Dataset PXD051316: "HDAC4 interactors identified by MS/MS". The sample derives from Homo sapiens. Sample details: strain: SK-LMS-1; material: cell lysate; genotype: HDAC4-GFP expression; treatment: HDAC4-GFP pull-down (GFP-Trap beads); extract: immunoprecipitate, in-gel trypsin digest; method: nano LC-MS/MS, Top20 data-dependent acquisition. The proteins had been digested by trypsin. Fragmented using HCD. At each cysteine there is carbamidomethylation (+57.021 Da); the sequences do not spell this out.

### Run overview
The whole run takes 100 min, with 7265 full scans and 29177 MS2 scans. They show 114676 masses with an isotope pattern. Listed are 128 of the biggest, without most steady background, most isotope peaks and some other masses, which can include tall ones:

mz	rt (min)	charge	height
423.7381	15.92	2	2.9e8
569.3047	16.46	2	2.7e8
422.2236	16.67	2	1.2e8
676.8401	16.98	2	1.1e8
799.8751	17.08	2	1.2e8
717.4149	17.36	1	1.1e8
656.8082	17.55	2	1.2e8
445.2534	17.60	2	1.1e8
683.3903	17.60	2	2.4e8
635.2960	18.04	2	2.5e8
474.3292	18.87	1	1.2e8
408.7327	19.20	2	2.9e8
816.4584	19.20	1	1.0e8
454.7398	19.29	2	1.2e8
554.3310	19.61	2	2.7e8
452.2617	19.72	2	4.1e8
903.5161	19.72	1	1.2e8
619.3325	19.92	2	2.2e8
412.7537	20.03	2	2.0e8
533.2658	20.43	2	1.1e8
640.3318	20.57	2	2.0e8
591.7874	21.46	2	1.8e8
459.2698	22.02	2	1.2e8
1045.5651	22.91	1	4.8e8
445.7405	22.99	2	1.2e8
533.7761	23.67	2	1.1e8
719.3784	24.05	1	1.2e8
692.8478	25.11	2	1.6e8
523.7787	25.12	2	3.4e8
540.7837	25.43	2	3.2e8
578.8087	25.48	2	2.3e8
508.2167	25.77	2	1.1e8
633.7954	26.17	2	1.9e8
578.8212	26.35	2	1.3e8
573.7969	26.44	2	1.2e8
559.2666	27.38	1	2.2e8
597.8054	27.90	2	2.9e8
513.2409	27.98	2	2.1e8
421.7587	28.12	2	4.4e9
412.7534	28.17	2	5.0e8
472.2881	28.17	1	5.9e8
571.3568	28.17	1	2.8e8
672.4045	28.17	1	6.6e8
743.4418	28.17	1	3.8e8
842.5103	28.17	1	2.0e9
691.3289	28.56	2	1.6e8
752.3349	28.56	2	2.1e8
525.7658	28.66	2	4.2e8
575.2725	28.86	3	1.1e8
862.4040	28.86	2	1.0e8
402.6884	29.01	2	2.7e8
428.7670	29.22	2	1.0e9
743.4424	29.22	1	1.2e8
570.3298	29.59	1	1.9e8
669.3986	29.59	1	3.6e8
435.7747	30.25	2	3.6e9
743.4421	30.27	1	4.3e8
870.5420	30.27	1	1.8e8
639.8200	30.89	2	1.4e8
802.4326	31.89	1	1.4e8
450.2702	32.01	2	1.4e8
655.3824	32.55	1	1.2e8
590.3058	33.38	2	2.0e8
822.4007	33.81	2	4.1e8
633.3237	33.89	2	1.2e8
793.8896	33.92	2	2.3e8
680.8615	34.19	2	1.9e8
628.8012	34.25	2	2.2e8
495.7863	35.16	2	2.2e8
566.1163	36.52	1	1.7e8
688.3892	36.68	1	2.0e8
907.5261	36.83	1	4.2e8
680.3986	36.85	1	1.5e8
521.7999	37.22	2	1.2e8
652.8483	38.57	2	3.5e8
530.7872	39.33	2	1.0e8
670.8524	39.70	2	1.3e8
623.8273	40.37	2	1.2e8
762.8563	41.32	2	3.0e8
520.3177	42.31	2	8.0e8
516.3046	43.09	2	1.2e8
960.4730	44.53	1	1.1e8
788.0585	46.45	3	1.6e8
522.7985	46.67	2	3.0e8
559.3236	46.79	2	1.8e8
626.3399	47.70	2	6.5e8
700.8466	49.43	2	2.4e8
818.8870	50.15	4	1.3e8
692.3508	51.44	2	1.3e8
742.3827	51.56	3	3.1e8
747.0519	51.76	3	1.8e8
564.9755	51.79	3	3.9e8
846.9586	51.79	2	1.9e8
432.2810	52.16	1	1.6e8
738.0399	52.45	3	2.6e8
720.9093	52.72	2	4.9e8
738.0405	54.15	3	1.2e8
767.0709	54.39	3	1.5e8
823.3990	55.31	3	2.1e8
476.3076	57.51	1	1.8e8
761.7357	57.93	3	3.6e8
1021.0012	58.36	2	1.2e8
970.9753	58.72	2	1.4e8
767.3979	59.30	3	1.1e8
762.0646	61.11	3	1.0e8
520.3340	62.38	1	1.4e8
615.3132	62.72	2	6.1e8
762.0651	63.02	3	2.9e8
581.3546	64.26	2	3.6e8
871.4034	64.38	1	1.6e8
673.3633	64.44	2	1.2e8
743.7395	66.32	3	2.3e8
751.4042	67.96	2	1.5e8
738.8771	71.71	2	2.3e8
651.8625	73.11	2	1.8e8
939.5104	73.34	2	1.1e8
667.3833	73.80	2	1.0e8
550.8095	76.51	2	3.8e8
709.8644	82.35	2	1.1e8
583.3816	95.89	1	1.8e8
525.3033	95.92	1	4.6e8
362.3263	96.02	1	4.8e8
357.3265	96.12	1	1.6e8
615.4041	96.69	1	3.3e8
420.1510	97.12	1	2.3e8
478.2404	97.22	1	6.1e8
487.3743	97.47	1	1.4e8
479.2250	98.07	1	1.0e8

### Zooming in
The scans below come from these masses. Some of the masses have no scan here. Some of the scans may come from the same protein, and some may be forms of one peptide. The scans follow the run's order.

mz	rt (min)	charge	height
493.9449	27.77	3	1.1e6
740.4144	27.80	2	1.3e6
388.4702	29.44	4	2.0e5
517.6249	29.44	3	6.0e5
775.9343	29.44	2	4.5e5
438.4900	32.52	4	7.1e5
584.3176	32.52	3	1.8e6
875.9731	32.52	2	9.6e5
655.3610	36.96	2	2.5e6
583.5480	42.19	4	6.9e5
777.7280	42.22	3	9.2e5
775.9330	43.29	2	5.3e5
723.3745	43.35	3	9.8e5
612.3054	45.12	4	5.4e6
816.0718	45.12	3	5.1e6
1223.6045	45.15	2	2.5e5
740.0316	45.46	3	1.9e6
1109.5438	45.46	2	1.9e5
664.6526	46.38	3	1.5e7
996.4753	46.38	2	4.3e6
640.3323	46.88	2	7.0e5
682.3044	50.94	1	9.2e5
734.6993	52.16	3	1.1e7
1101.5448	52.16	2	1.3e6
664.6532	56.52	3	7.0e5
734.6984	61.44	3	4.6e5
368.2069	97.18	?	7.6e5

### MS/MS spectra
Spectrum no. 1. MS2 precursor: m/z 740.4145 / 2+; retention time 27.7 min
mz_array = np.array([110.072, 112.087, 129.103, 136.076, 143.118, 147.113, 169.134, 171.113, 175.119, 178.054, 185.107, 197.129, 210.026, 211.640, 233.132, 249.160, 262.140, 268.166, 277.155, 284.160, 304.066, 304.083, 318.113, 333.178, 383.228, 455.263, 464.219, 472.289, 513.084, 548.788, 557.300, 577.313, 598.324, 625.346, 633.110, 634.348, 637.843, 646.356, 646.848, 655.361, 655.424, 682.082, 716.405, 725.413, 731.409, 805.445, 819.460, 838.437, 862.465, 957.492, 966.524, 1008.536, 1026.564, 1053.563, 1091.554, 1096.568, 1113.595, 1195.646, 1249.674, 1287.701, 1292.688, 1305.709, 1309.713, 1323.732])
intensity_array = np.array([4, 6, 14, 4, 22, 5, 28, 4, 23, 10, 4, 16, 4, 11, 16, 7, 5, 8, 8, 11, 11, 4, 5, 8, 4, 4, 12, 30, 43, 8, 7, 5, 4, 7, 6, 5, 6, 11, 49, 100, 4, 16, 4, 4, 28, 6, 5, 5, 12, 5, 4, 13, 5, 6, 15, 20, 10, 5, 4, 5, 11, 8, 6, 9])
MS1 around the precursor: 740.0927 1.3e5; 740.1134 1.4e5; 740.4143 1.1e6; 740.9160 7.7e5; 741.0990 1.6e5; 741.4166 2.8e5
First choice: GIPVSFGGHRPLSR
Certainty: 0.90
From: Histone deacetylase 4 (HDAC4, P56524)
Matched peaks: y1 at 175.119 | y4 at 472.289 | y9 at 1026.564 | y10 at 1113.595 | y10²⁺ at 557.300 | y12 at 1309.713 | y12²⁺ at 655.361 | b2 at 171.113 | b3 at 268.166 | b10 at 1008.536 | b13 at 1305.709 | y4-NH3 at 455.263 | y7-NH3 at 805.445 | y8-NH3 at 862.465 | y10-NH3 at 1096.568 | y10-NH3²⁺ at 548.788 | y11-NH3 at 1195.646 | y11-NH3²⁺ at 598.324 | y12-NH3 at 1292.688 | y12-H2O²⁺ at 646.356 | y12-NH3²⁺ at 646.848 | b13-H2O at 1287.701 | a2 at 143.118 | p-H2O²⁺ at 731.409 | internal PV-CO at 169.134 | internal PV at 197.129 | internal PVS at 284.160 | imm H at 110.072 | imm R-NH3 at 112.087

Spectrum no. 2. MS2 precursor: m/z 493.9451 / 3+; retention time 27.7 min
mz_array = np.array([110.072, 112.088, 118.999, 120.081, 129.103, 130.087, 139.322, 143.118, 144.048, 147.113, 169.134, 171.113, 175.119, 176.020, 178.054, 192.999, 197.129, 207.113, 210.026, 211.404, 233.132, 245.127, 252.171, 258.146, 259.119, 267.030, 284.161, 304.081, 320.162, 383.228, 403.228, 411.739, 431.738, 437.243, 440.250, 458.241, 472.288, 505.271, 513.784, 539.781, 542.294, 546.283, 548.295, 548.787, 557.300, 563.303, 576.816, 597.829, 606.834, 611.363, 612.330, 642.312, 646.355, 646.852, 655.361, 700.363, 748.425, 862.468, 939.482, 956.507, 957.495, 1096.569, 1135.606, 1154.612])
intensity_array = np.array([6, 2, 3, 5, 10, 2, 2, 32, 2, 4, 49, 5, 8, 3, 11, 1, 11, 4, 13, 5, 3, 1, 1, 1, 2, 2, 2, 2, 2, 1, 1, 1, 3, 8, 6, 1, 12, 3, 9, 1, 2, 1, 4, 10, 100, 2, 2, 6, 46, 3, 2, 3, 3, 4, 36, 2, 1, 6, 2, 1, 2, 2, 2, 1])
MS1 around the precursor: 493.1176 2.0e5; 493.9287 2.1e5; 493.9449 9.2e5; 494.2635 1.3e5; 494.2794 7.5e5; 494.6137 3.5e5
The same neutral mass as scan 1, in a different charge state and at about the same time. Shared peaks include scan 1's b2, y1, y4, y10²⁺ and y12²⁺.
First choice: GIPVSFGGHRPLSR
Certainty: 0.99
From: Histone deacetylase 4 (HDAC4, P56524)
Matched peaks: y1 at 175.119 | y4 at 472.288 | y6²⁺ at 383.228 | y7²⁺ at 411.739 | y8²⁺ at 440.250 | y9²⁺ at 513.784 | y10²⁺ at 557.300 | y11²⁺ at 606.834 | y12²⁺ at 655.361 | y12³⁺ at 437.243 | b2 at 171.113 | y2-NH3 at 245.127 | y5-NH3 at 611.363 | y6-NH3 at 748.425 | y7-NH3²⁺ at 403.228 | y8-NH3 at 862.468 | y8-NH3²⁺ at 431.738 | y9-NH3²⁺ at 505.271 | y10-NH3 at 1096.569 | y10-H2O²⁺ at 548.295 | y10-NH3²⁺ at 548.787 | y11-H2O²⁺ at 597.829 | y12-H2O²⁺ at 646.355 | y12-NH3²⁺ at 646.852 | a2 at 143.118 | internal PV-CO at 169.134 | internal PV at 197.129 | internal PVS at 284.161 | imm H at 110.072 | imm R-NH3 at 112.088 | imm F at 120.081

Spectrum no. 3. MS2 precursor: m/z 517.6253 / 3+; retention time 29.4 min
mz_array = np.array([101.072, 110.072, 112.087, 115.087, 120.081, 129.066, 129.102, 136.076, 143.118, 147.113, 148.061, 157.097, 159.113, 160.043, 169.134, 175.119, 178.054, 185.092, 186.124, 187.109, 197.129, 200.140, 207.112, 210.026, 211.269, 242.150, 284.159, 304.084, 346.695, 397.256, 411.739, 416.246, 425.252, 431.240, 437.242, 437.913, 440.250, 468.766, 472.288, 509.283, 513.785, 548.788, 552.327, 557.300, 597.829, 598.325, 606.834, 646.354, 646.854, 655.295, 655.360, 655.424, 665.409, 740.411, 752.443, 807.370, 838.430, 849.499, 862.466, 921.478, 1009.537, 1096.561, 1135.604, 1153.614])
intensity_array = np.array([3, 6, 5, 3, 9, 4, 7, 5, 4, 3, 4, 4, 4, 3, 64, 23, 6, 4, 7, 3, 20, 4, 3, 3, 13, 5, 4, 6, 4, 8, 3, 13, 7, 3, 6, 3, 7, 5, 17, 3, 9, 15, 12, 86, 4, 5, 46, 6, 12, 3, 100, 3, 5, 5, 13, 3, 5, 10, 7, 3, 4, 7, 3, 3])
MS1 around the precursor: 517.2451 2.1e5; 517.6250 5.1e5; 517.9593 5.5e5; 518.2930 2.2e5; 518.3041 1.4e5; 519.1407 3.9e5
Against scan 1, the neutral mass is about 71.04 Da heavier. Recurring here: scan 1's y1, y4, y10²⁺ and y12²⁺. Moved by the same mass: that scan's b2 to 242.150 (b3 here).
First choice: AGIPVSFGGHRPLSR
Certainty: 0.99
From: Histone deacetylase 4 (HDAC4, P56524)
Matched peaks: y1 at 175.119 | y4 at 472.288 | y7²⁺ at 411.739 | y8²⁺ at 440.250 | y9²⁺ at 513.785 | y10²⁺ at 557.300 | y11²⁺ at 606.834 | y12²⁺ at 655.360 | y12³⁺ at 437.242 | y14²⁺ at 740.411 | b2 at 129.066 | b3 at 242.150 | y8-NH3 at 862.466 | y8-H2O²⁺ at 431.240 | y9-NH3 at 1009.537 | y10-NH3 at 1096.561 | y10-NH3²⁺ at 548.788 | y11-H2O²⁺ at 597.829 | y11-NH3²⁺ at 598.325 | y12-H2O²⁺ at 646.354 | y12-NH3²⁺ at 646.854 | a2 at 101.072 | internal VS-CO at 159.113 | internal PV-CO at 169.134 | internal VS at 187.109 | internal PV at 197.129 | internal PVS at 284.159 | imm H at 110.072 | imm R-NH3 at 112.087 | imm F at 120.081

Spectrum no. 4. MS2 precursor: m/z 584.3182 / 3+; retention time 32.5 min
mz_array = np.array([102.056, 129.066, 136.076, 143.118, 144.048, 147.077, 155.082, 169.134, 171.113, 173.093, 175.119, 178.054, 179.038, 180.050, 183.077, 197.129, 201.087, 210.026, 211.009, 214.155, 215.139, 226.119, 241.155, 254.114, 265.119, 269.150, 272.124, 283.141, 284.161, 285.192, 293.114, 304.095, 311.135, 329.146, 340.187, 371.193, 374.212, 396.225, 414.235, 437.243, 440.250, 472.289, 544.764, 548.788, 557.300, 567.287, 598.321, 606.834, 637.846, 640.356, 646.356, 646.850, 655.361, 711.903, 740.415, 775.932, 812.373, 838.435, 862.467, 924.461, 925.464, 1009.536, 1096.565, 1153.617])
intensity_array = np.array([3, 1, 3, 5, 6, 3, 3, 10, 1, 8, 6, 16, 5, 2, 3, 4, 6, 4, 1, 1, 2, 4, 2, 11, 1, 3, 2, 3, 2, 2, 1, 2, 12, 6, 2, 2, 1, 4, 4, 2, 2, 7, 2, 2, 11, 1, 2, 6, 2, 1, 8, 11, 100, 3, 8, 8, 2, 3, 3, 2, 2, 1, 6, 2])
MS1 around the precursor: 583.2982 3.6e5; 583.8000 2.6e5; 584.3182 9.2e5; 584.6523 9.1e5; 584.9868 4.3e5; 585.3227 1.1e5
Relative to scan 3, the neutral mass is about 200.08 Da heavier. Recurring here: that scan's y1, y4, y8²⁺, y10²⁺, y11²⁺, y12²⁺ and y14²⁺. Moved by the same mass: that scan's b2 to 329.146 (b4 here).
First choice: EAAGIPVSFGGHRPLSR
Certainty: 0.99
From: Histone deacetylase 4 (HDAC4, P56524)
Matched peaks: y1 at 175.119 | y4 at 472.289 | y8²⁺ at 440.250 | y10²⁺ at 557.300 | y11²⁺ at 606.834 | y12²⁺ at 655.361 | y13²⁺ at 711.903 | y14²⁺ at 740.415 | y15²⁺ at 775.932 | b2 at 201.087 | b3 at 272.124 | b4 at 329.146 | y8-NH3 at 862.467 | y9-NH3 at 1009.536 | y10-NH3 at 1096.565 | y10-NH3²⁺ at 548.788 | y11-NH3²⁺ at 598.321 | y12-H2O²⁺ at 646.356 | y12-NH3²⁺ at 646.850 | b2-H2O at 183.077 | b3-H2O at 254.114 | b4-H2O at 311.135 | a1 at 102.056 | a2 at 173.093 | internal AG at 129.066 | internal GI-CO at 143.118 | internal PV-CO at 169.134 | internal GI at 171.113 | internal PV at 197.129 | internal PVS at 284.161

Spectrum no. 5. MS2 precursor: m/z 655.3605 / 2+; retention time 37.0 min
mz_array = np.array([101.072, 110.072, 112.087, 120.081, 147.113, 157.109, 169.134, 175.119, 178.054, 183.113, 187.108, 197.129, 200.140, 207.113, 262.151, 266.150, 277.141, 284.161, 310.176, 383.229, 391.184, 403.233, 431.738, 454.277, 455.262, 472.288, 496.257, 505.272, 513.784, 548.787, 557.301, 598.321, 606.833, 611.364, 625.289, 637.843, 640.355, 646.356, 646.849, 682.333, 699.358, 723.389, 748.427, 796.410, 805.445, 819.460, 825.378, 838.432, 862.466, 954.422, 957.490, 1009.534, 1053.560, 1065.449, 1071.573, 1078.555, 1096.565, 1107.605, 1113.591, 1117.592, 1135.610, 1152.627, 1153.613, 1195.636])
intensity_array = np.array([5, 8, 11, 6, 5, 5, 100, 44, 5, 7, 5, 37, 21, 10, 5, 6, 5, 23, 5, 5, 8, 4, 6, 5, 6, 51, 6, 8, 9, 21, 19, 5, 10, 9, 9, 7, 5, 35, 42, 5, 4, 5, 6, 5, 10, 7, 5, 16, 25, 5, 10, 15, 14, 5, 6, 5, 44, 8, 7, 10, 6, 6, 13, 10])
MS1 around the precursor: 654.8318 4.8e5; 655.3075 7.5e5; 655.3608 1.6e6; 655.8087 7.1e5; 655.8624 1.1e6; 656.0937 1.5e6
Relative to scan 2, this peptide measures about 170.11 Da lighter. Shared peaks include scan 2's y1, y4, y6²⁺, y9²⁺, y10²⁺ and y11²⁺.
First choice: PVSFGGHRPLSR
Certainty: 0.99
From: Histone deacetylase 4 (HDAC4, P56524)
Matched peaks: y1 at 175.119 | y2 at 262.151 | y4 at 472.288 | y6²⁺ at 383.229 | y9²⁺ at 513.784 | y10 at 1113.591 | y10²⁺ at 557.301 | y11²⁺ at 606.833 | b2 at 197.129 | b3 at 284.161 | b7 at 682.333 | b8 at 838.432 | b11 at 1135.610 | y1-H2O at 157.109 | y4-H2O at 454.277 | y4-NH3 at 455.262 | y5-NH3 at 611.364 | y6-NH3 at 748.427 | y7-NH3 at 805.445 | y8-NH3 at 862.466 | y8-NH3²⁺ at 431.738 | y9-NH3 at 1009.534 | y9-NH3²⁺ at 505.272 | y10-NH3 at 1096.565 | y10-NH3²⁺ at 548.787 | y11-NH3 at 1195.636 | y11-NH3²⁺ at 598.321 | b3-H2O at 266.150 | b11-H2O at 1117.592 | a2 at 169.134 | a11 at 1107.605 | p-H2O²⁺ at 646.356 | p-NH3²⁺ at 646.849 | internal VS at 187.108 | imm H at 110.072 | imm R-NH3 at 112.087 | imm F at 120.081

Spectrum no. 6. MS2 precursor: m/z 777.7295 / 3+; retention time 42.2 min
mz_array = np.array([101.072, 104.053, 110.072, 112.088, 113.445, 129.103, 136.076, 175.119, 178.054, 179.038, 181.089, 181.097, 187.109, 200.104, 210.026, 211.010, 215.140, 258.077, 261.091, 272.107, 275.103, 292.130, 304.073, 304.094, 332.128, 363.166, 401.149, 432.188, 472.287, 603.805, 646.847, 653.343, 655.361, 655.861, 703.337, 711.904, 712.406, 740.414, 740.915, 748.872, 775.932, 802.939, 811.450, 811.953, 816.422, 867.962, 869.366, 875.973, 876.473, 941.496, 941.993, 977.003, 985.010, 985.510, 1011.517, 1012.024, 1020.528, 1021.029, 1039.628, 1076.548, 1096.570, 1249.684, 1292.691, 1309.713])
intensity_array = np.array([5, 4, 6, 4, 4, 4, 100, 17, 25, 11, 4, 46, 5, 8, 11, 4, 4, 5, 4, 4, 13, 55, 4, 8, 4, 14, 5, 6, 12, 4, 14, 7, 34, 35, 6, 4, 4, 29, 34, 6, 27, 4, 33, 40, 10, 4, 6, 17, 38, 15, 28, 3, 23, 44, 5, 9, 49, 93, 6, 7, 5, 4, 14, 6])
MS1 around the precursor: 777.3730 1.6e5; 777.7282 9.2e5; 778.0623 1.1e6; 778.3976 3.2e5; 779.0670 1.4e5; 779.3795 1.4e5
Against scan 4, this peptide measures about 580.23 Da heavier. Shared peaks include that scan's y1, y4, y12²⁺, y13²⁺, y14²⁺ and y15²⁺.
First choice: YQASMEAAGIPVSFGGHRPLSR
Certainty: 0.99
From: Histone deacetylase 4 (HDAC4, P56524)
Matched peaks: y1 at 175.119 | y4 at 472.287 | y12 at 1309.713 | y12²⁺ at 655.361 | y13²⁺ at 711.904 | y14²⁺ at 740.414 | y15²⁺ at 775.932 | y16²⁺ at 811.450 | y17²⁺ at 875.973 | y18²⁺ at 941.496 | y19²⁺ at 985.010 | y20²⁺ at 1020.528 | b2 at 292.130 | b3 at 363.166 | y10-NH3 at 1096.570 | y12-NH3 at 1292.691 | y12-NH3²⁺ at 646.847 | y16-NH3²⁺ at 802.939 | y20-H2O²⁺ at 1011.517 | y20-NH3²⁺ at 1012.024 | b2-NH3 at 275.103 | b4-H2O at 432.188 | internal VS at 187.109 | internal QA at 200.104 | internal ME at 261.091 | internal MEA at 332.128 | imm Q at 101.072 | imm M at 104.053 | imm H at 110.072 | imm R-NH3 at 112.088 | imm Y at 136.076 | y12²⁺+i at 655.861 | y13²⁺+i at 712.406 | y14²⁺+i at 740.915 | y16²⁺+i at 811.953 | y18²⁺+i at 941.993 | y19²⁺+i at 985.510 | y20²⁺+i at 1021.029

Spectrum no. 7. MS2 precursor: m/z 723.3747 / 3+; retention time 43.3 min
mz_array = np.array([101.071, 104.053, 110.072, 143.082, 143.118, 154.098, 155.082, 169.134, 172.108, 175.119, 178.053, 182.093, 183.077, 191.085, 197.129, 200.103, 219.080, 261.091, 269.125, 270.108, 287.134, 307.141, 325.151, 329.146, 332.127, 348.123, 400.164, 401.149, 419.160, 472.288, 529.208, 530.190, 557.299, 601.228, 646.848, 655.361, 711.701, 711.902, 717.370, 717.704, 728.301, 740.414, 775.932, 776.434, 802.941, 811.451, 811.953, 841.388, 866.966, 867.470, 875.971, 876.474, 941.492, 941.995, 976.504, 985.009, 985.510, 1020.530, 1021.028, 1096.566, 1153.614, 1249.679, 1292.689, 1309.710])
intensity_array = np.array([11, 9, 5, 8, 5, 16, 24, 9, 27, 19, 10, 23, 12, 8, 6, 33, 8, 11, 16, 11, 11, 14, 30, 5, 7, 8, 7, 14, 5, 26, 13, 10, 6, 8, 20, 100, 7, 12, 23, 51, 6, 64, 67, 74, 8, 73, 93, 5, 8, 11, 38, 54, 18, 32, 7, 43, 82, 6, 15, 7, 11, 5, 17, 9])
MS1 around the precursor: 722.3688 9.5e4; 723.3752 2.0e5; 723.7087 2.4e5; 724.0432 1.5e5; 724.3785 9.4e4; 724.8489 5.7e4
Compared with scan 6, this peptide measures about 163.06 Da lighter. The peaks in common include that scan's y13²⁺, y14²⁺, y15²⁺, y16²⁺, y17²⁺, y18²⁺, y19²⁺ and y20²⁺. Moved by the same mass: scan 6's b3 to 200.103 (b2 here).
First choice: QASMEAAGIPVSFGGHRPLSR
Certainty: 0.99
From: Histone deacetylase 4 (HDAC4, P56524)
Matched peaks: y1 at 175.119 | y4 at 472.288 | y10²⁺ at 557.299 | y12 at 1309.710 | y12²⁺ at 655.361 | y13²⁺ at 711.902 | y14²⁺ at 740.414 | y15²⁺ at 775.932 | y16²⁺ at 811.451 | y17²⁺ at 875.971 | y18²⁺ at 941.492 | y19²⁺ at 985.009 | y20²⁺ at 1020.530 | b2 at 200.103 | b3 at 287.134 | y10-NH3 at 1096.566 | y12-NH3 at 1292.689 | y12-NH3²⁺ at 646.848 | y16-NH3²⁺ at 802.941 | y17-H2O²⁺ at 866.966 | y19-NH3²⁺ at 976.504 | b2-H2O at 182.093 | b2-NH3 at 183.077 | b3-H2O at 269.125 | b3-NH3 at 270.108 | b4-H2O at 400.164 | b4-NH3 at 401.149 | b5-H2O at 529.208 | b5-NH3 at 530.190 | b6-NH3 at 601.228 | b8-H2O at 728.301 | b9-H2O at 841.388 | a1 at 101.071 | a2 at 172.108 | p-H2O³⁺ at 717.370 | p-NH3³⁺ at 717.704 | internal AA at 143.082 | internal PV-CO at 169.134 | internal SM-CO at 191.085 | internal PV at 197.129 | internal SM at 219.080 | internal ME at 261.091 | internal EAAG at 329.146 | internal MEA at 332.127 | internal SME at 348.123 | internal ASME at 419.160 | imm M at 104.053 | imm H at 110.072 | y15²⁺+i at 776.434 | y16²⁺+i at 811.953 | y17-H2O²⁺+i at 867.470 | y17²⁺+i at 876.474 | y18²⁺+i at 941.995 | y19²⁺+i at 985.510 | y20²⁺+i at 1021.028

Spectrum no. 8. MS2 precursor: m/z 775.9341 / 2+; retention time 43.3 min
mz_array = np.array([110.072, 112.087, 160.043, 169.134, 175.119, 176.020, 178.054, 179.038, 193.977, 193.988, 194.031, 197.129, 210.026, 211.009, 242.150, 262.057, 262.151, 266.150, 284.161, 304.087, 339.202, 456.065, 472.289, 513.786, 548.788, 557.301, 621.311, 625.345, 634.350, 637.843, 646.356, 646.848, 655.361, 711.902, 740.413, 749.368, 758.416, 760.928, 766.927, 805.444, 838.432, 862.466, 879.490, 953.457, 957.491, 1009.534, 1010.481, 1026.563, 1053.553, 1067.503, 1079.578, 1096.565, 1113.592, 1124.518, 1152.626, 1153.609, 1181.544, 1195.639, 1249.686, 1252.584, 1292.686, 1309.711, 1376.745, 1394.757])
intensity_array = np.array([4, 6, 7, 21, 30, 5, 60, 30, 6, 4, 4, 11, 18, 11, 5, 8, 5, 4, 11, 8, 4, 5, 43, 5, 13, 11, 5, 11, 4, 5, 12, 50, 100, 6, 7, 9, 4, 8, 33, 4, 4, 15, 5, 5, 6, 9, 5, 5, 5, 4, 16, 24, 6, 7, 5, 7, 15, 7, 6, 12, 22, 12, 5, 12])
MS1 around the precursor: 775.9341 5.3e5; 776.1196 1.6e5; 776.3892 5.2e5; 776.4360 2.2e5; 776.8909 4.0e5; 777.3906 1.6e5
Same neutral mass as scan 3, at another charge, but 14 min later. The peaks in common include that scan's b3, y1, y4, y9²⁺, y10²⁺, y12²⁺ and y14²⁺.
First choice: AGIPVSFGGHRPLSR
Certainty: 0.99
From: Histone deacetylase 4 (HDAC4, P56524)
Matched peaks: y1 at 175.119 | y2 at 262.151 | y4 at 472.289 | y8 at 879.490 | y9 at 1026.563 | y9²⁺ at 513.786 | y10 at 1113.592 | y10²⁺ at 557.301 | y12 at 1309.711 | y12²⁺ at 655.361 | y13²⁺ at 711.902 | y14²⁺ at 740.413 | b3 at 242.150 | b4 at 339.202 | b11 at 1079.578 | b14 at 1376.745 | y7-NH3 at 805.444 | y8-NH3 at 862.466 | y9-NH3 at 1009.534 | y10-NH3 at 1096.565 | y10-NH3²⁺ at 548.788 | y11-NH3 at 1195.639 | y12-NH3 at 1292.686 | y12-H2O²⁺ at 646.356 | y12-NH3²⁺ at 646.848 | p-H2O²⁺ at 766.927 | internal PV-CO at 169.134 | internal PV at 197.129 | internal PVS-H2O at 266.150 | internal PVS at 284.161 | imm H at 110.072 | imm R-NH3 at 112.087

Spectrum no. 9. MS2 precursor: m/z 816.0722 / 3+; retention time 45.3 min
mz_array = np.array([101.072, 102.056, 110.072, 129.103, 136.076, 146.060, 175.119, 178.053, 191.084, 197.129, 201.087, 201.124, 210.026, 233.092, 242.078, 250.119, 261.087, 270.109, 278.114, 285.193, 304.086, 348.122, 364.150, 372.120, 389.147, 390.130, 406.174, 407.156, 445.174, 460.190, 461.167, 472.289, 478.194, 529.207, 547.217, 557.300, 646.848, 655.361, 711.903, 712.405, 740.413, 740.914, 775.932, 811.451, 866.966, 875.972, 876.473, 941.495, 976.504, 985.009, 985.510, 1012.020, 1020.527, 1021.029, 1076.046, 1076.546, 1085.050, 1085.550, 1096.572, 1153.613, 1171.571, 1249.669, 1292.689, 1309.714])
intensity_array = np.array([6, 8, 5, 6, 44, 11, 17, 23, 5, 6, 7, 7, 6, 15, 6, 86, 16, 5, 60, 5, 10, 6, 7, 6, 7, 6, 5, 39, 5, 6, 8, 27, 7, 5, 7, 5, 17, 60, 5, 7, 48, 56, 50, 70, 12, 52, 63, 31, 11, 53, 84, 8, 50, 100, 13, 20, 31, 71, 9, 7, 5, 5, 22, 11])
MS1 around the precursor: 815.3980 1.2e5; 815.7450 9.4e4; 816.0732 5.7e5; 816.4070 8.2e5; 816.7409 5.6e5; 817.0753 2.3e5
Relative to scan 6, this peptide measures about 115.03 Da heavier. Recurring here: scan 6's y13²⁺, y14²⁺, y15²⁺, y16²⁺, y17²⁺, y18²⁺, y19²⁺ and y20²⁺. Shifted by that mass: that scan's b2 to 407.156 (b3 here), b3 to 478.194 (b4 here).
First choice: NYQ(+0.98)ASMEAAGIPVSFGGHRPLSR
Certainty: 0.99
From: Histone deacetylase 4 (HDAC4, P56524)
Matched peaks: y1 at 175.119 | y4 at 472.289 | y10²⁺ at 557.300 | y12 at 1309.714 | y12²⁺ at 655.361 | y13²⁺ at 711.903 | y14²⁺ at 740.413 | y15²⁺ at 775.932 | y16²⁺ at 811.451 | y17²⁺ at 875.972 | y18²⁺ at 941.495 | y19²⁺ at 985.009 | y20²⁺ at 1020.527 | y21²⁺ at 1085.050 | b2 at 278.114 | b3 at 407.156 | b4 at 478.194 | y10-NH3 at 1096.572 | y12-NH3 at 1292.689 | y12-NH3²⁺ at 646.848 | y17-H2O²⁺ at 866.966 | y19-NH3²⁺ at 976.504 | y20-NH3²⁺ at 1012.020 | y21-H2O²⁺ at 1076.046 | b2-NH3 at 261.087 | b3-H2O at 389.147 | b3-NH3 at 390.130 | b4-NH3 at 461.167 | b5-H2O at 547.217 | a2 at 250.119 | internal PV at 197.129 | internal Q(+0.98)A at 201.087 | internal LS at 201.124 | internal SME at 348.122 | internal YQ(+0.98)A at 364.150 | imm E at 102.056 | imm H at 110.072 | imm Y at 136.076 | y13²⁺+i at 712.405 | y14²⁺+i at 740.914 | y17²⁺+i at 876.473 | y19²⁺+i at 985.510 | y20²⁺+i at 1021.029 | y21-H2O²⁺+i at 1076.546 | y21²⁺+i at 1085.550

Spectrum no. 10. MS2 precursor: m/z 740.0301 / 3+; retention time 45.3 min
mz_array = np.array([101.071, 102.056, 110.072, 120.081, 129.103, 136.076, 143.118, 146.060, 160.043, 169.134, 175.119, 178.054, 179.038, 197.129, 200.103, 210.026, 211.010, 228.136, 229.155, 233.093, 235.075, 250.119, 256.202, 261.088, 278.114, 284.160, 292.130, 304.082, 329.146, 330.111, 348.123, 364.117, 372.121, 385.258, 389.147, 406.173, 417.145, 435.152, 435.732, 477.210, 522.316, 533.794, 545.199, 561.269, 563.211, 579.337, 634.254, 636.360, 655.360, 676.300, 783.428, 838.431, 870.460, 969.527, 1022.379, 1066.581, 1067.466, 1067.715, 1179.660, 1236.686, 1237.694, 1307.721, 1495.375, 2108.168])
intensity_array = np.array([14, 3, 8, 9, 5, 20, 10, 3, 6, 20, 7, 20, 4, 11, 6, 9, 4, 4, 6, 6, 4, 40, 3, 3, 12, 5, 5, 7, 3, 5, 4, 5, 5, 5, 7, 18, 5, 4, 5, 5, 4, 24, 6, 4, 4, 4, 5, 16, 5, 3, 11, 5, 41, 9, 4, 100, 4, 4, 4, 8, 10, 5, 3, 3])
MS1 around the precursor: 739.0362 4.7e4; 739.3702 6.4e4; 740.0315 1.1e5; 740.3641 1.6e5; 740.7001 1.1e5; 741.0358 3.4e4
First choice: NYQASM(+15.99)EAAGIPVSFGGHRPL
Certainty: 0.99
From: Histone deacetylase 4 (HDAC4, P56524)
Matched peaks: y2 at 229.155 | y3 at 385.258 | y4 at 522.316 | y5 at 579.337 | y6 at 636.360 | y7 at 783.428 | y8 at 870.460 | y8²⁺ at 435.732 | y9 at 969.527 | y10 at 1066.581 | y10²⁺ at 533.794 | y11 at 1179.660 | y12 at 1236.686 | y13 at 1307.721 | b2 at 278.114 | b3 at 406.173 | b4 at 477.210 | b2-NH3 at 261.088 | b3-NH3 at 389.147 | a2 at 250.119 | internal PV-CO at 169.134 | internal PV at 197.129 | internal QA at 200.103 | internal SM(+15.99) at 235.075 | internal PVS at 284.160 | internal YQ at 292.130 | internal EAAG at 329.146 | internal M(+15.99)EA-H2O at 330.111 | internal M(+15.99)EA at 348.123 | internal SM(+15.99)E at 364.117 | internal ASM(+15.99)E at 435.152 | imm Q at 101.071 | imm E at 102.056 | imm H at 110.072 | imm F at 120.081 | imm Y at 136.076 | y12+i at 1237.694

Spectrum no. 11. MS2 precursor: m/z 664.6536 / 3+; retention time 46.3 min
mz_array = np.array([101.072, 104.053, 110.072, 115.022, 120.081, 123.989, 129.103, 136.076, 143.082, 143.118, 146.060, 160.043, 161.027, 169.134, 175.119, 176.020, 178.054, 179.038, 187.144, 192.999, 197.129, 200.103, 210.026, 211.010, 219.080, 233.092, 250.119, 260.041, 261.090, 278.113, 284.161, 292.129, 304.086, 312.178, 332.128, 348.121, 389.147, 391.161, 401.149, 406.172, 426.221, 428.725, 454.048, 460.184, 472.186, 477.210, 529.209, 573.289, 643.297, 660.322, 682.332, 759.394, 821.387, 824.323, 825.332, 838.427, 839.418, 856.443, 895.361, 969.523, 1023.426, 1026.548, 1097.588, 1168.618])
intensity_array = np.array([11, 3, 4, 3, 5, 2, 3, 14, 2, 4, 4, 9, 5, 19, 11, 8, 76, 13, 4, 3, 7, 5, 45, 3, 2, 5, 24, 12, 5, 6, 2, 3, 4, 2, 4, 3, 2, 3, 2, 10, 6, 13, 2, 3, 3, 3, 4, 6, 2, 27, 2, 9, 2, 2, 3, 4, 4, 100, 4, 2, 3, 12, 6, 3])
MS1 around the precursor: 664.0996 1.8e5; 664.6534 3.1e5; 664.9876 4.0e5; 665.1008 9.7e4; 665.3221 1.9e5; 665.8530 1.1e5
Compared with scan 10, the neutral mass is about 226.13 Da lighter. Recurring here: scan 10's b2, b3 and b4.
First choice: NYQASMEAAGIPVSFGGHR
Certainty: 0.99
From: Histone deacetylase 4 (HDAC4, P56524)
Matched peaks: y1 at 175.119 | y2 at 312.178 | y4 at 426.221 | y5 at 573.289 | y6 at 660.322 | y7 at 759.394 | y8 at 856.443 | y8²⁺ at 428.725 | y9 at 969.523 | y10 at 1026.548 | y11 at 1097.588 | y12 at 1168.618 | b2 at 278.113 | b3 at 406.172 | b4 at 477.210 | b7 at 824.323 | b8 at 895.361 | b10 at 1023.426 | y6-NH3 at 643.297 | y8-H2O at 838.427 | y8-NH3 at 839.418 | b2-NH3 at 261.090 | b3-NH3 at 389.147 | b4-NH3 at 460.184 | a2 at 250.119 | internal AA at 143.082 | internal PV-CO at 169.134 | internal PV at 197.129 | internal QA at 200.103 | internal SM at 219.080 | internal PVS at 284.161 | internal YQ at 292.129 | internal MEA at 332.128 | internal SME at 348.121 | imm Q at 101.072 | imm M at 104.053 | imm H at 110.072 | imm F at 120.081 | imm Y at 136.076

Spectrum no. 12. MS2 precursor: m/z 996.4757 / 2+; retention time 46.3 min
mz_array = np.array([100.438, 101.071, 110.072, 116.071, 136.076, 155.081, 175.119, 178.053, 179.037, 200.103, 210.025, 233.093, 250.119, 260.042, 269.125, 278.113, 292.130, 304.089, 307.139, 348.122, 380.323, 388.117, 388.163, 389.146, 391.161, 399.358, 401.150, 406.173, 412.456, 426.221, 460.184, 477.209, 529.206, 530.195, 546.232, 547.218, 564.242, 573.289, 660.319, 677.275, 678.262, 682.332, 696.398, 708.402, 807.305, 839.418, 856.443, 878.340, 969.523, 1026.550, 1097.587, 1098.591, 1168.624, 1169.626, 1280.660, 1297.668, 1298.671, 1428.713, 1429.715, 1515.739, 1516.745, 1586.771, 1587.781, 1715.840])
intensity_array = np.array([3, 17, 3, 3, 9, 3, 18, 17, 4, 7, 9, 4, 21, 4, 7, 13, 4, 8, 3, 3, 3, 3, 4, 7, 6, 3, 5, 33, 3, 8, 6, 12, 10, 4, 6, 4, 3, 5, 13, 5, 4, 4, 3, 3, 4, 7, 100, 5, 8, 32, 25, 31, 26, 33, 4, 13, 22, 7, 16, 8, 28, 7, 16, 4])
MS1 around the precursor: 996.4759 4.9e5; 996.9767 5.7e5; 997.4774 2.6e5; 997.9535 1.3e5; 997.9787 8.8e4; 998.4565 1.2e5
The same neutral mass as scan 11, in a different charge state and at about the same time. The peaks in common include that scan's y4, y5, y6, y8, y9, y10, y11 and y12.
First choice: NYQASMEAAGIPVSFGGHR
Certainty: 0.99
From: Histone deacetylase 4 (HDAC4, P56524)
Matched peaks: y1 at 175.119 | y4 at 426.221 | y5 at 573.289 | y6 at 660.319 | y8 at 856.443 | y9 at 969.523 | y10 at 1026.550 | y11 at 1097.587 | y12 at 1168.624 | y13 at 1297.668 | y14 at 1428.713 | y15 at 1515.739 | y16 at 1586.771 | b2 at 278.113 | b3 at 406.173 | b4 at 477.209 | b5 at 564.242 | y8-NH3 at 839.418 | b3-H2O at 388.163 | b3-NH3 at 389.146 | b4-NH3 at 460.184 | b5-H2O at 546.232 | b5-NH3 at 547.218 | b6-H2O at 677.275 | b6-NH3 at 678.262 | b7-NH3 at 807.305 | b8-NH3 at 878.340 | a2 at 250.119 | internal QA at 200.103 | internal YQ at 292.130 | internal SME at 348.122 | imm Q at 101.071 | imm H at 110.072 | imm Y at 136.076 | y11+i at 1098.591 | y12+i at 1169.626

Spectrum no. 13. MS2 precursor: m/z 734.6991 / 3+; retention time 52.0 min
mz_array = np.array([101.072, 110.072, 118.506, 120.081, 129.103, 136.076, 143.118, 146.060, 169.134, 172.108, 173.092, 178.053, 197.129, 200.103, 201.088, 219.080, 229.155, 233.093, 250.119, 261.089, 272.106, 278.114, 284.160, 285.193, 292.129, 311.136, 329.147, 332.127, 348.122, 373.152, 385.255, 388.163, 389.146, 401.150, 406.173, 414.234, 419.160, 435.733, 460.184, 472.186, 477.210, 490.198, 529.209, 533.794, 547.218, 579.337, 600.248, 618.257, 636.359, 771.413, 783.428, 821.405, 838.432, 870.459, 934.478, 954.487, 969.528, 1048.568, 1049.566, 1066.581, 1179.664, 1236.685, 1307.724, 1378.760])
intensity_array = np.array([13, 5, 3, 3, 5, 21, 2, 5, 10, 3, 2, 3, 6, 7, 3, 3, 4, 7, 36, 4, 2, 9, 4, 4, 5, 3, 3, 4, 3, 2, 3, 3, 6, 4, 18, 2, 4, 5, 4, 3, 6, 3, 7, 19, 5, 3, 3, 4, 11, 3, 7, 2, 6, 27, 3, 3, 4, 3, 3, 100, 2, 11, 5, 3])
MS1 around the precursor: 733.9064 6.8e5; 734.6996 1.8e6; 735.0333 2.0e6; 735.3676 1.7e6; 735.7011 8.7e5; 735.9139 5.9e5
Against scan 10, this peptide measures about 15.99 Da lighter. Recurring here: that scan's y8, y8²⁺, y9, y10, y10²⁺, y11, y12 and y13.
First choice: NYQASMEAAGIPVSFGGHRPL
Certainty: 0.99
From: Histone deacetylase 4 (HDAC4, P56524)
Matched peaks: y2 at 229.155 | y3 at 385.255 | y5 at 579.337 | y6 at 636.359 | y7 at 783.428 | y8 at 870.459 | y8²⁺ at 435.733 | y9 at 969.528 | y10 at 1066.581 | y10²⁺ at 533.794 | y11 at 1179.664 | y12 at 1236.685 | y13 at 1307.724 | y14 at 1378.760 | b2 at 278.114 | b3 at 406.173 | b4 at 477.210 | y10-H2O at 1048.568 | b2-NH3 at 261.089 | b3-H2O at 388.163 | b3-NH3 at 389.146 | b4-NH3 at 460.184 | b5-NH3 at 547.218 | a2 at 250.119 | internal PV-CO at 169.134 | internal QA-CO at 172.108 | internal EA-CO at 173.092 | internal PV at 197.129 | internal QA at 200.103 | internal EA at 201.088 | internal SM at 219.080 | internal PVS at 284.160 | internal YQ at 292.129 | internal EAAG at 329.147 | internal MEA at 332.127 | internal SME at 348.122 | internal ASME at 419.160 | imm Q at 101.072 | imm H at 110.072 | imm F at 120.081 | imm Y at 136.076 | y10-H2O+i at 1049.566

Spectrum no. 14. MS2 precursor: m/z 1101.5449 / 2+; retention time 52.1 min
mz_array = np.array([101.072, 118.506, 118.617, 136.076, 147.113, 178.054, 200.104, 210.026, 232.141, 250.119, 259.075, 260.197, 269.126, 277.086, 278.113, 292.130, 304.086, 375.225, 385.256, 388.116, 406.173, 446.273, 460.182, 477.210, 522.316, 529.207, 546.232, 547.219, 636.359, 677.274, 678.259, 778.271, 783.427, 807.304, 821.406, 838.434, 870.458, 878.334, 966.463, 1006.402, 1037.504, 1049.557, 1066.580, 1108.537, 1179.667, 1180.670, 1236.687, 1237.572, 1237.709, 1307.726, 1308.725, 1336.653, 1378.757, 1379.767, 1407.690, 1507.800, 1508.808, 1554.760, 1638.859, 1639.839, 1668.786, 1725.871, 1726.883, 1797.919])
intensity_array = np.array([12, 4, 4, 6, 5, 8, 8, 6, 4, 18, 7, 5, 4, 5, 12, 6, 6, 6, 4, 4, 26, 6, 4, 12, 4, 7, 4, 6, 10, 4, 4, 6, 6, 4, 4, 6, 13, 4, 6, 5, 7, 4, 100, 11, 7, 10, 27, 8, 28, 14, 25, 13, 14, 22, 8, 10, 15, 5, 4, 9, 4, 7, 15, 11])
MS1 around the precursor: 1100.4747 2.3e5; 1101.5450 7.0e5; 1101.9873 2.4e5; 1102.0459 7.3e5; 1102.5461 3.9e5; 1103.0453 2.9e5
Same neutral mass as scan 13, in a different charge state and at about the same time. Recurring here: that scan's y6, y7, y8, y10, y11, y12, y13 and y14.
First choice: NYQASMEAAGIPVSFGGHRPL
Certainty: 0.99
From: Histone deacetylase 4 (HDAC4, P56524)
Matched peaks: y3 at 385.256 | y4 at 522.316 | y6 at 636.359 | y7 at 783.427 | y8 at 870.458 | y10 at 1066.580 | y11 at 1179.667 | y12 at 1236.687 | y13 at 1307.726 | y14 at 1378.757 | y15 at 1507.800 | y16 at 1638.859 | y17 at 1725.871 | b2 at 278.113 | b3 at 406.173 | b4 at 477.210 | y10-NH3 at 1049.557 | b4-NH3 at 460.182 | b5-H2O at 546.232 | b5-NH3 at 547.219 | b6-H2O at 677.274 | b6-NH3 at 678.259 | b7-NH3 at 807.304 | b8-NH3 at 878.334 | b10-NH3 at 1006.402 | a2 at 250.119 | internal QA at 200.104 | internal YQ at 292.130 | imm Q at 101.072 | imm Y at 136.076 | y14+i at 1379.767 | y15+i at 1508.808

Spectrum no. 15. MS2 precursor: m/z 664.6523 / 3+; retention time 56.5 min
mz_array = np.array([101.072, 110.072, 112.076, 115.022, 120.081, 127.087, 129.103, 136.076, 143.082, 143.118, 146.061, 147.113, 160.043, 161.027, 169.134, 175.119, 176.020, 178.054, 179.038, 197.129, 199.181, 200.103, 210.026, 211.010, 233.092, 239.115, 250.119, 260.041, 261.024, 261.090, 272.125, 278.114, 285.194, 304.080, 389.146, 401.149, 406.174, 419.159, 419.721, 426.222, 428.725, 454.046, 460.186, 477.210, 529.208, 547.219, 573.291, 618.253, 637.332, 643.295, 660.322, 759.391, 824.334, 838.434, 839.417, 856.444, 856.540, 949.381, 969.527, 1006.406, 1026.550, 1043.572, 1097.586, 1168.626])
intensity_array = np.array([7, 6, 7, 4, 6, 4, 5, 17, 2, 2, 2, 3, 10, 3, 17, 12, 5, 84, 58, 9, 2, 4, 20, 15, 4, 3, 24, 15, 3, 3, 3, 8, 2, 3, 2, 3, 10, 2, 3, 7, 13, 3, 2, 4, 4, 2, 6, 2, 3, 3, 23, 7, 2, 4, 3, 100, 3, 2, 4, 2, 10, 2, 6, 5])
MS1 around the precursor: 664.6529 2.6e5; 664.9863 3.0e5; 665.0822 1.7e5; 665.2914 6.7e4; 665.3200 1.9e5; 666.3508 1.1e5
The same neutral mass as scan 12, in a different charge state, but 10 min later. Shared peaks include scan 12's y4, y5, y6, y8, y9, y10, y11 and y12.
First choice: NYQASMEAAGIPVSFGGHR
Certainty: 0.99
From: Histone deacetylase 4 (HDAC4, P56524)
Matched peaks: y1 at 175.119 | y4 at 426.222 | y5 at 573.291 | y6 at 660.322 | y7 at 759.391 | y8 at 856.444 | y8²⁺ at 428.725 | y9 at 969.527 | y10 at 1026.550 | y11 at 1097.586 | y12 at 1168.626 | b2 at 278.114 | b3 at 406.174 | b4 at 477.210 | b7 at 824.334 | y6-NH3 at 643.295 | y8-H2O at 838.434 | y8-NH3 at 839.417 | y8-H2O²⁺ at 419.721 | b2-NH3 at 261.090 | b3-NH3 at 389.146 | b4-NH3 at 460.186 | b5-NH3 at 547.219 | b9-NH3 at 949.381 | a2 at 250.119 | internal AA at 143.082 | internal PV-CO at 169.134 | internal PV at 197.129 | internal QA at 200.103 | internal EAA at 272.125 | internal ASME at 419.159 | imm Q at 101.072 | imm H at 110.072 | imm F at 120.081 | imm Y at 136.076

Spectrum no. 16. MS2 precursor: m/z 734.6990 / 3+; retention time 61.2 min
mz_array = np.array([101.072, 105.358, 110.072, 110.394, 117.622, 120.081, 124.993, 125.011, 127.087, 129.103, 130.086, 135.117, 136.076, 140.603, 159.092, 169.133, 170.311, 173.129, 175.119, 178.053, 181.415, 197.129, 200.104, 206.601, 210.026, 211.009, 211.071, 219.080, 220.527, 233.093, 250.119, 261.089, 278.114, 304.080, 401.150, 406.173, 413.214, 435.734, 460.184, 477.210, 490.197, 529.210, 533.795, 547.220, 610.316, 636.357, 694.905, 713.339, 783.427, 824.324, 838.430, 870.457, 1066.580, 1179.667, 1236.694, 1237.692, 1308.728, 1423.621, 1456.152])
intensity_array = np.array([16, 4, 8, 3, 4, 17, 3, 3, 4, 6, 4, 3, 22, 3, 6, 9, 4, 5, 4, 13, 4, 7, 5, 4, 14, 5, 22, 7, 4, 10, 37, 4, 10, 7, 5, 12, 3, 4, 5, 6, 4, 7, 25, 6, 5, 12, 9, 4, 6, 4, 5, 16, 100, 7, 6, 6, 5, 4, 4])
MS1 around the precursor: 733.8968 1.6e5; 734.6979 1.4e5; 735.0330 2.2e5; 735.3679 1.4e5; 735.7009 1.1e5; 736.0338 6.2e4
The same neutral mass as scan 14, in a different charge state, but 9 min later. Recurring here: that scan's b3, b4, y6, y7, y8, y10, y11 and y12.
First choice: NYQASMEAAGIPVSFGGHRPL
Certainty: 0.99
From: Histone deacetylase 4 (HDAC4, P56524)
Matched peaks: y6 at 636.357 | y7 at 783.427 | y8 at 870.457 | y8²⁺ at 435.734 | y10 at 1066.580 | y10²⁺ at 533.795 | y11 at 1179.667 | y12 at 1236.694 | b2 at 278.114 | b3 at 406.173 | b4 at 477.210 | b7 at 824.324 | b2-NH3 at 261.089 | b4-NH3 at 460.184 | b5-NH3 at 547.220 | a2 at 250.119 | internal PV-CO at 169.133 | internal PV at 197.129 | internal QA at 200.104 | internal SM at 219.080 | imm Q at 101.072 | imm H at 110.072 | imm F at 120.081 | imm Y at 136.076 | y12+i at 1237.692

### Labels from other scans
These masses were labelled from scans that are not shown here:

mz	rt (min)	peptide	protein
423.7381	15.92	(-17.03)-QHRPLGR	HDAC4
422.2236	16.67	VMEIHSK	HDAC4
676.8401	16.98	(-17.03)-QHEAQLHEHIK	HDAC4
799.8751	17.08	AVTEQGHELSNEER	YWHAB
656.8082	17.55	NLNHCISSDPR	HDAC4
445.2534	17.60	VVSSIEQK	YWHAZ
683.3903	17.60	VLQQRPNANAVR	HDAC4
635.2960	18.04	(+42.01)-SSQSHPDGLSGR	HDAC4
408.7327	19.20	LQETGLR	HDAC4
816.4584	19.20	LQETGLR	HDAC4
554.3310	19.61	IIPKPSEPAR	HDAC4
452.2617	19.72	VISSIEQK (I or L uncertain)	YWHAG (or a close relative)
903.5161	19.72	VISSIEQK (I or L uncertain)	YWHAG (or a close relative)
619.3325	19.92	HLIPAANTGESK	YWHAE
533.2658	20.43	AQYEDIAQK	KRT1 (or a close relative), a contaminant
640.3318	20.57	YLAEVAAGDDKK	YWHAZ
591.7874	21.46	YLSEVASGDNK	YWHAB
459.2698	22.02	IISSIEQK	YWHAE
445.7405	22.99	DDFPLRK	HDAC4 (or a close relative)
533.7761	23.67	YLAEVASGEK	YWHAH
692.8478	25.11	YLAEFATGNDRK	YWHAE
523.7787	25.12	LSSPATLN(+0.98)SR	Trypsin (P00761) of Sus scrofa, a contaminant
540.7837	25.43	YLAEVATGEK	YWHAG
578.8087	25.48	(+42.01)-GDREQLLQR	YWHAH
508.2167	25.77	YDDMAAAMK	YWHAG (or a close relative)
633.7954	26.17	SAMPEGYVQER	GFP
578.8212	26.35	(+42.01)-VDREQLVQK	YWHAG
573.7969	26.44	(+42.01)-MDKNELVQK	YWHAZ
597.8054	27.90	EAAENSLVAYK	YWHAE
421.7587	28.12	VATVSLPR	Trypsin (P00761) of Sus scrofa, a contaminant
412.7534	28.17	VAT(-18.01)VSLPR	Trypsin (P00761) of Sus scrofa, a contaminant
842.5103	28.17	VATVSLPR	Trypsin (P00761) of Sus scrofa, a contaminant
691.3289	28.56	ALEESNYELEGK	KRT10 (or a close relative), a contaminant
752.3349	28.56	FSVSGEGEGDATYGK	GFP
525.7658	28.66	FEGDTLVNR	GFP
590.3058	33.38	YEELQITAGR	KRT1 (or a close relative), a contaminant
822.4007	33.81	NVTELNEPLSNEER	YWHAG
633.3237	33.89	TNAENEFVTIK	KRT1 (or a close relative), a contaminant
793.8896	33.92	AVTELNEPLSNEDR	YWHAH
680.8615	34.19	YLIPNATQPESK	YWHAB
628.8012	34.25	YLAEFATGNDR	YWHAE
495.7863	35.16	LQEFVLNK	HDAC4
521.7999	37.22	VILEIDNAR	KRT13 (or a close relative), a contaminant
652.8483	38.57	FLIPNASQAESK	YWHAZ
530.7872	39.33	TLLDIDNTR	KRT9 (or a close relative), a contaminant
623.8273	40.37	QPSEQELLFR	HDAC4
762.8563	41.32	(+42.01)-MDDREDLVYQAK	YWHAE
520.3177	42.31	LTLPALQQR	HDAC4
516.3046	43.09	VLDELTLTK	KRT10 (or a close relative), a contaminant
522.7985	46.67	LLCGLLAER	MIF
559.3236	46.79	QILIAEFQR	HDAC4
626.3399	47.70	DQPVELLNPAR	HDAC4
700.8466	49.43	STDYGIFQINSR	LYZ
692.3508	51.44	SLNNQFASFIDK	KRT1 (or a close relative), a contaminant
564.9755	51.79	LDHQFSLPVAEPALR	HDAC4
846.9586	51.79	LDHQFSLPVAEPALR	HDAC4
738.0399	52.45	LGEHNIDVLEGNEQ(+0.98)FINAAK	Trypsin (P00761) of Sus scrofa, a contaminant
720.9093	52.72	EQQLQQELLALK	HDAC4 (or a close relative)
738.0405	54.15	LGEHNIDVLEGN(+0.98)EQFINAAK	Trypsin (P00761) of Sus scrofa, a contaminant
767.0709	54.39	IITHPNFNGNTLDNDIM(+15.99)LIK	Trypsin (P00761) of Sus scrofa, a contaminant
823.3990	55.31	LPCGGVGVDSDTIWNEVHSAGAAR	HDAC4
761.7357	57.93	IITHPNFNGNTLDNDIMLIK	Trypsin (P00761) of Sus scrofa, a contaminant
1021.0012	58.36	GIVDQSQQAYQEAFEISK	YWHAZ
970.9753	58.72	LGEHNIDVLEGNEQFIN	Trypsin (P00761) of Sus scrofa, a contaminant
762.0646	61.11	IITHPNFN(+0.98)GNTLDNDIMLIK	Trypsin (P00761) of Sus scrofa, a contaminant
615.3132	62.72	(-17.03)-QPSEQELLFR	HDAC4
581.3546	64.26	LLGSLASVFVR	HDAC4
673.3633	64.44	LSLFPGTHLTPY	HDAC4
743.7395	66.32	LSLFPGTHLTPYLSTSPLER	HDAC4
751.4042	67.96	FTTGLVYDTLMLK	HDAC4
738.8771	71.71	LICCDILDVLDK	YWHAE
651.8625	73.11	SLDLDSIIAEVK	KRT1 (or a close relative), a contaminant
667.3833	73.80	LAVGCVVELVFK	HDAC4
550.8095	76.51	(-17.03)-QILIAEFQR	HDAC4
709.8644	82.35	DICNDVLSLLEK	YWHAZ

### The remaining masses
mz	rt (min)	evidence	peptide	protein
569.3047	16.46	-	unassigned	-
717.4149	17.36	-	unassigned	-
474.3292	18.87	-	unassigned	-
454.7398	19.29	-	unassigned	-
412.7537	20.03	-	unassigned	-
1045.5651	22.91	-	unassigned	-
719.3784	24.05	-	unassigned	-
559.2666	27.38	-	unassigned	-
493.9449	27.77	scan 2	GIPVSFGGHRPLSR	HDAC4
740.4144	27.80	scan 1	GIPVSFGGHRPLSR	HDAC4
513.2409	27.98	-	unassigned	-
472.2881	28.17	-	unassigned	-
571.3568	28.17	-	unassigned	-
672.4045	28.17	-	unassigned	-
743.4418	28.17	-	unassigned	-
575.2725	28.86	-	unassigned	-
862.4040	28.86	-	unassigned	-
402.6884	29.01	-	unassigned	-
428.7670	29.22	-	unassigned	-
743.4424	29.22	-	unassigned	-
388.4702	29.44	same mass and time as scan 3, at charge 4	AGIPVSFGGHRPLSR	HDAC4
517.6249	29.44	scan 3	AGIPVSFGGHRPLSR	HDAC4
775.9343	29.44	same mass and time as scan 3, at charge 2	AGIPVSFGGHRPLSR	HDAC4
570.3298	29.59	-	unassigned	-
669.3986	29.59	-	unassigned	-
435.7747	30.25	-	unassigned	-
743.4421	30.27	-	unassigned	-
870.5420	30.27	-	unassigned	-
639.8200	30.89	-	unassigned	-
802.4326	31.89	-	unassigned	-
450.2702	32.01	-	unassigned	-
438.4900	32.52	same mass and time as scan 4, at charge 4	EAAGIPVSFGGHRPLSR	HDAC4
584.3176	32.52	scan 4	EAAGIPVSFGGHRPLSR	HDAC4
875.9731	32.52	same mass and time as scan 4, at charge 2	EAAGIPVSFGGHRPLSR	HDAC4
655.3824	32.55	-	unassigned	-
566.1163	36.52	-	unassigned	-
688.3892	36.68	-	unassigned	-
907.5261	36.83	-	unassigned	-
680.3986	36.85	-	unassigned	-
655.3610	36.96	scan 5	PVSFGGHRPLSR	HDAC4
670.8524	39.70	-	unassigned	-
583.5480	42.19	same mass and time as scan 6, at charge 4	YQASMEAAGIPVSFGGHRPLSR	HDAC4
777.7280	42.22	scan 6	YQASMEAAGIPVSFGGHRPLSR	HDAC4
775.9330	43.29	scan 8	AGIPVSFGGHRPLSR	HDAC4
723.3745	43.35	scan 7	QASMEAAGIPVSFGGHRPLSR	HDAC4
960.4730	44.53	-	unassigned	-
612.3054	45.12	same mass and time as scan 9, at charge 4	NYQ(+0.98)ASMEAAGIPVSFGGHRPLSR	HDAC4
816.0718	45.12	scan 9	NYQ(+0.98)ASMEAAGIPVSFGGHRPLSR	HDAC4
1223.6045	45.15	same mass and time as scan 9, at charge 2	NYQ(+0.98)ASMEAAGIPVSFGGHRPLSR	HDAC4
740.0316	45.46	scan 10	NYQASM(+15.99)EAAGIPVSFGGHRPL	HDAC4
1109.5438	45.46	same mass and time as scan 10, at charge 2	NYQASM(+15.99)EAAGIPVSFGGHRPL	HDAC4
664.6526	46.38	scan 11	NYQASMEAAGIPVSFGGHR	HDAC4
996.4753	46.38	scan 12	NYQASMEAAGIPVSFGGHR	HDAC4
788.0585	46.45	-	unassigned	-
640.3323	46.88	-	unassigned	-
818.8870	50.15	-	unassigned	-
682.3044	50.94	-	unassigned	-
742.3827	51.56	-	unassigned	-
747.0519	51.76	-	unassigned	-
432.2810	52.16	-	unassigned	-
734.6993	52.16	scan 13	NYQASMEAAGIPVSFGGHRPL	HDAC4
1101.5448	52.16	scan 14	NYQASMEAAGIPVSFGGHRPL	HDAC4
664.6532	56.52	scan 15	NYQASMEAAGIPVSFGGHR	HDAC4
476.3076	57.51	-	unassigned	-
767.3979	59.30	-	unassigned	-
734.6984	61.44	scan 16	NYQASMEAAGIPVSFGGHRPL	HDAC4
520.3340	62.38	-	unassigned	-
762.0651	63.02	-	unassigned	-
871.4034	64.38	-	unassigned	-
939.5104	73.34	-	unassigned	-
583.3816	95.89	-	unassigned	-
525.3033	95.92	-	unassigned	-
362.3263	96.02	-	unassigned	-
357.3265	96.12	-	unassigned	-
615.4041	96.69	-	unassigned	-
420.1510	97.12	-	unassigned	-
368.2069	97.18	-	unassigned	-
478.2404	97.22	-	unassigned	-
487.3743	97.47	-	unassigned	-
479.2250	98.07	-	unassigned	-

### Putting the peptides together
- Scans 1, 2, 3, 4, 5, 6, 7, 8, 9, 10, 11, 12, 13, 14, 15 and 16: 9 peptides of Histone deacetylase 4 (HDAC4, P56524). These scans cover residues 607-629 of its 1084 residues.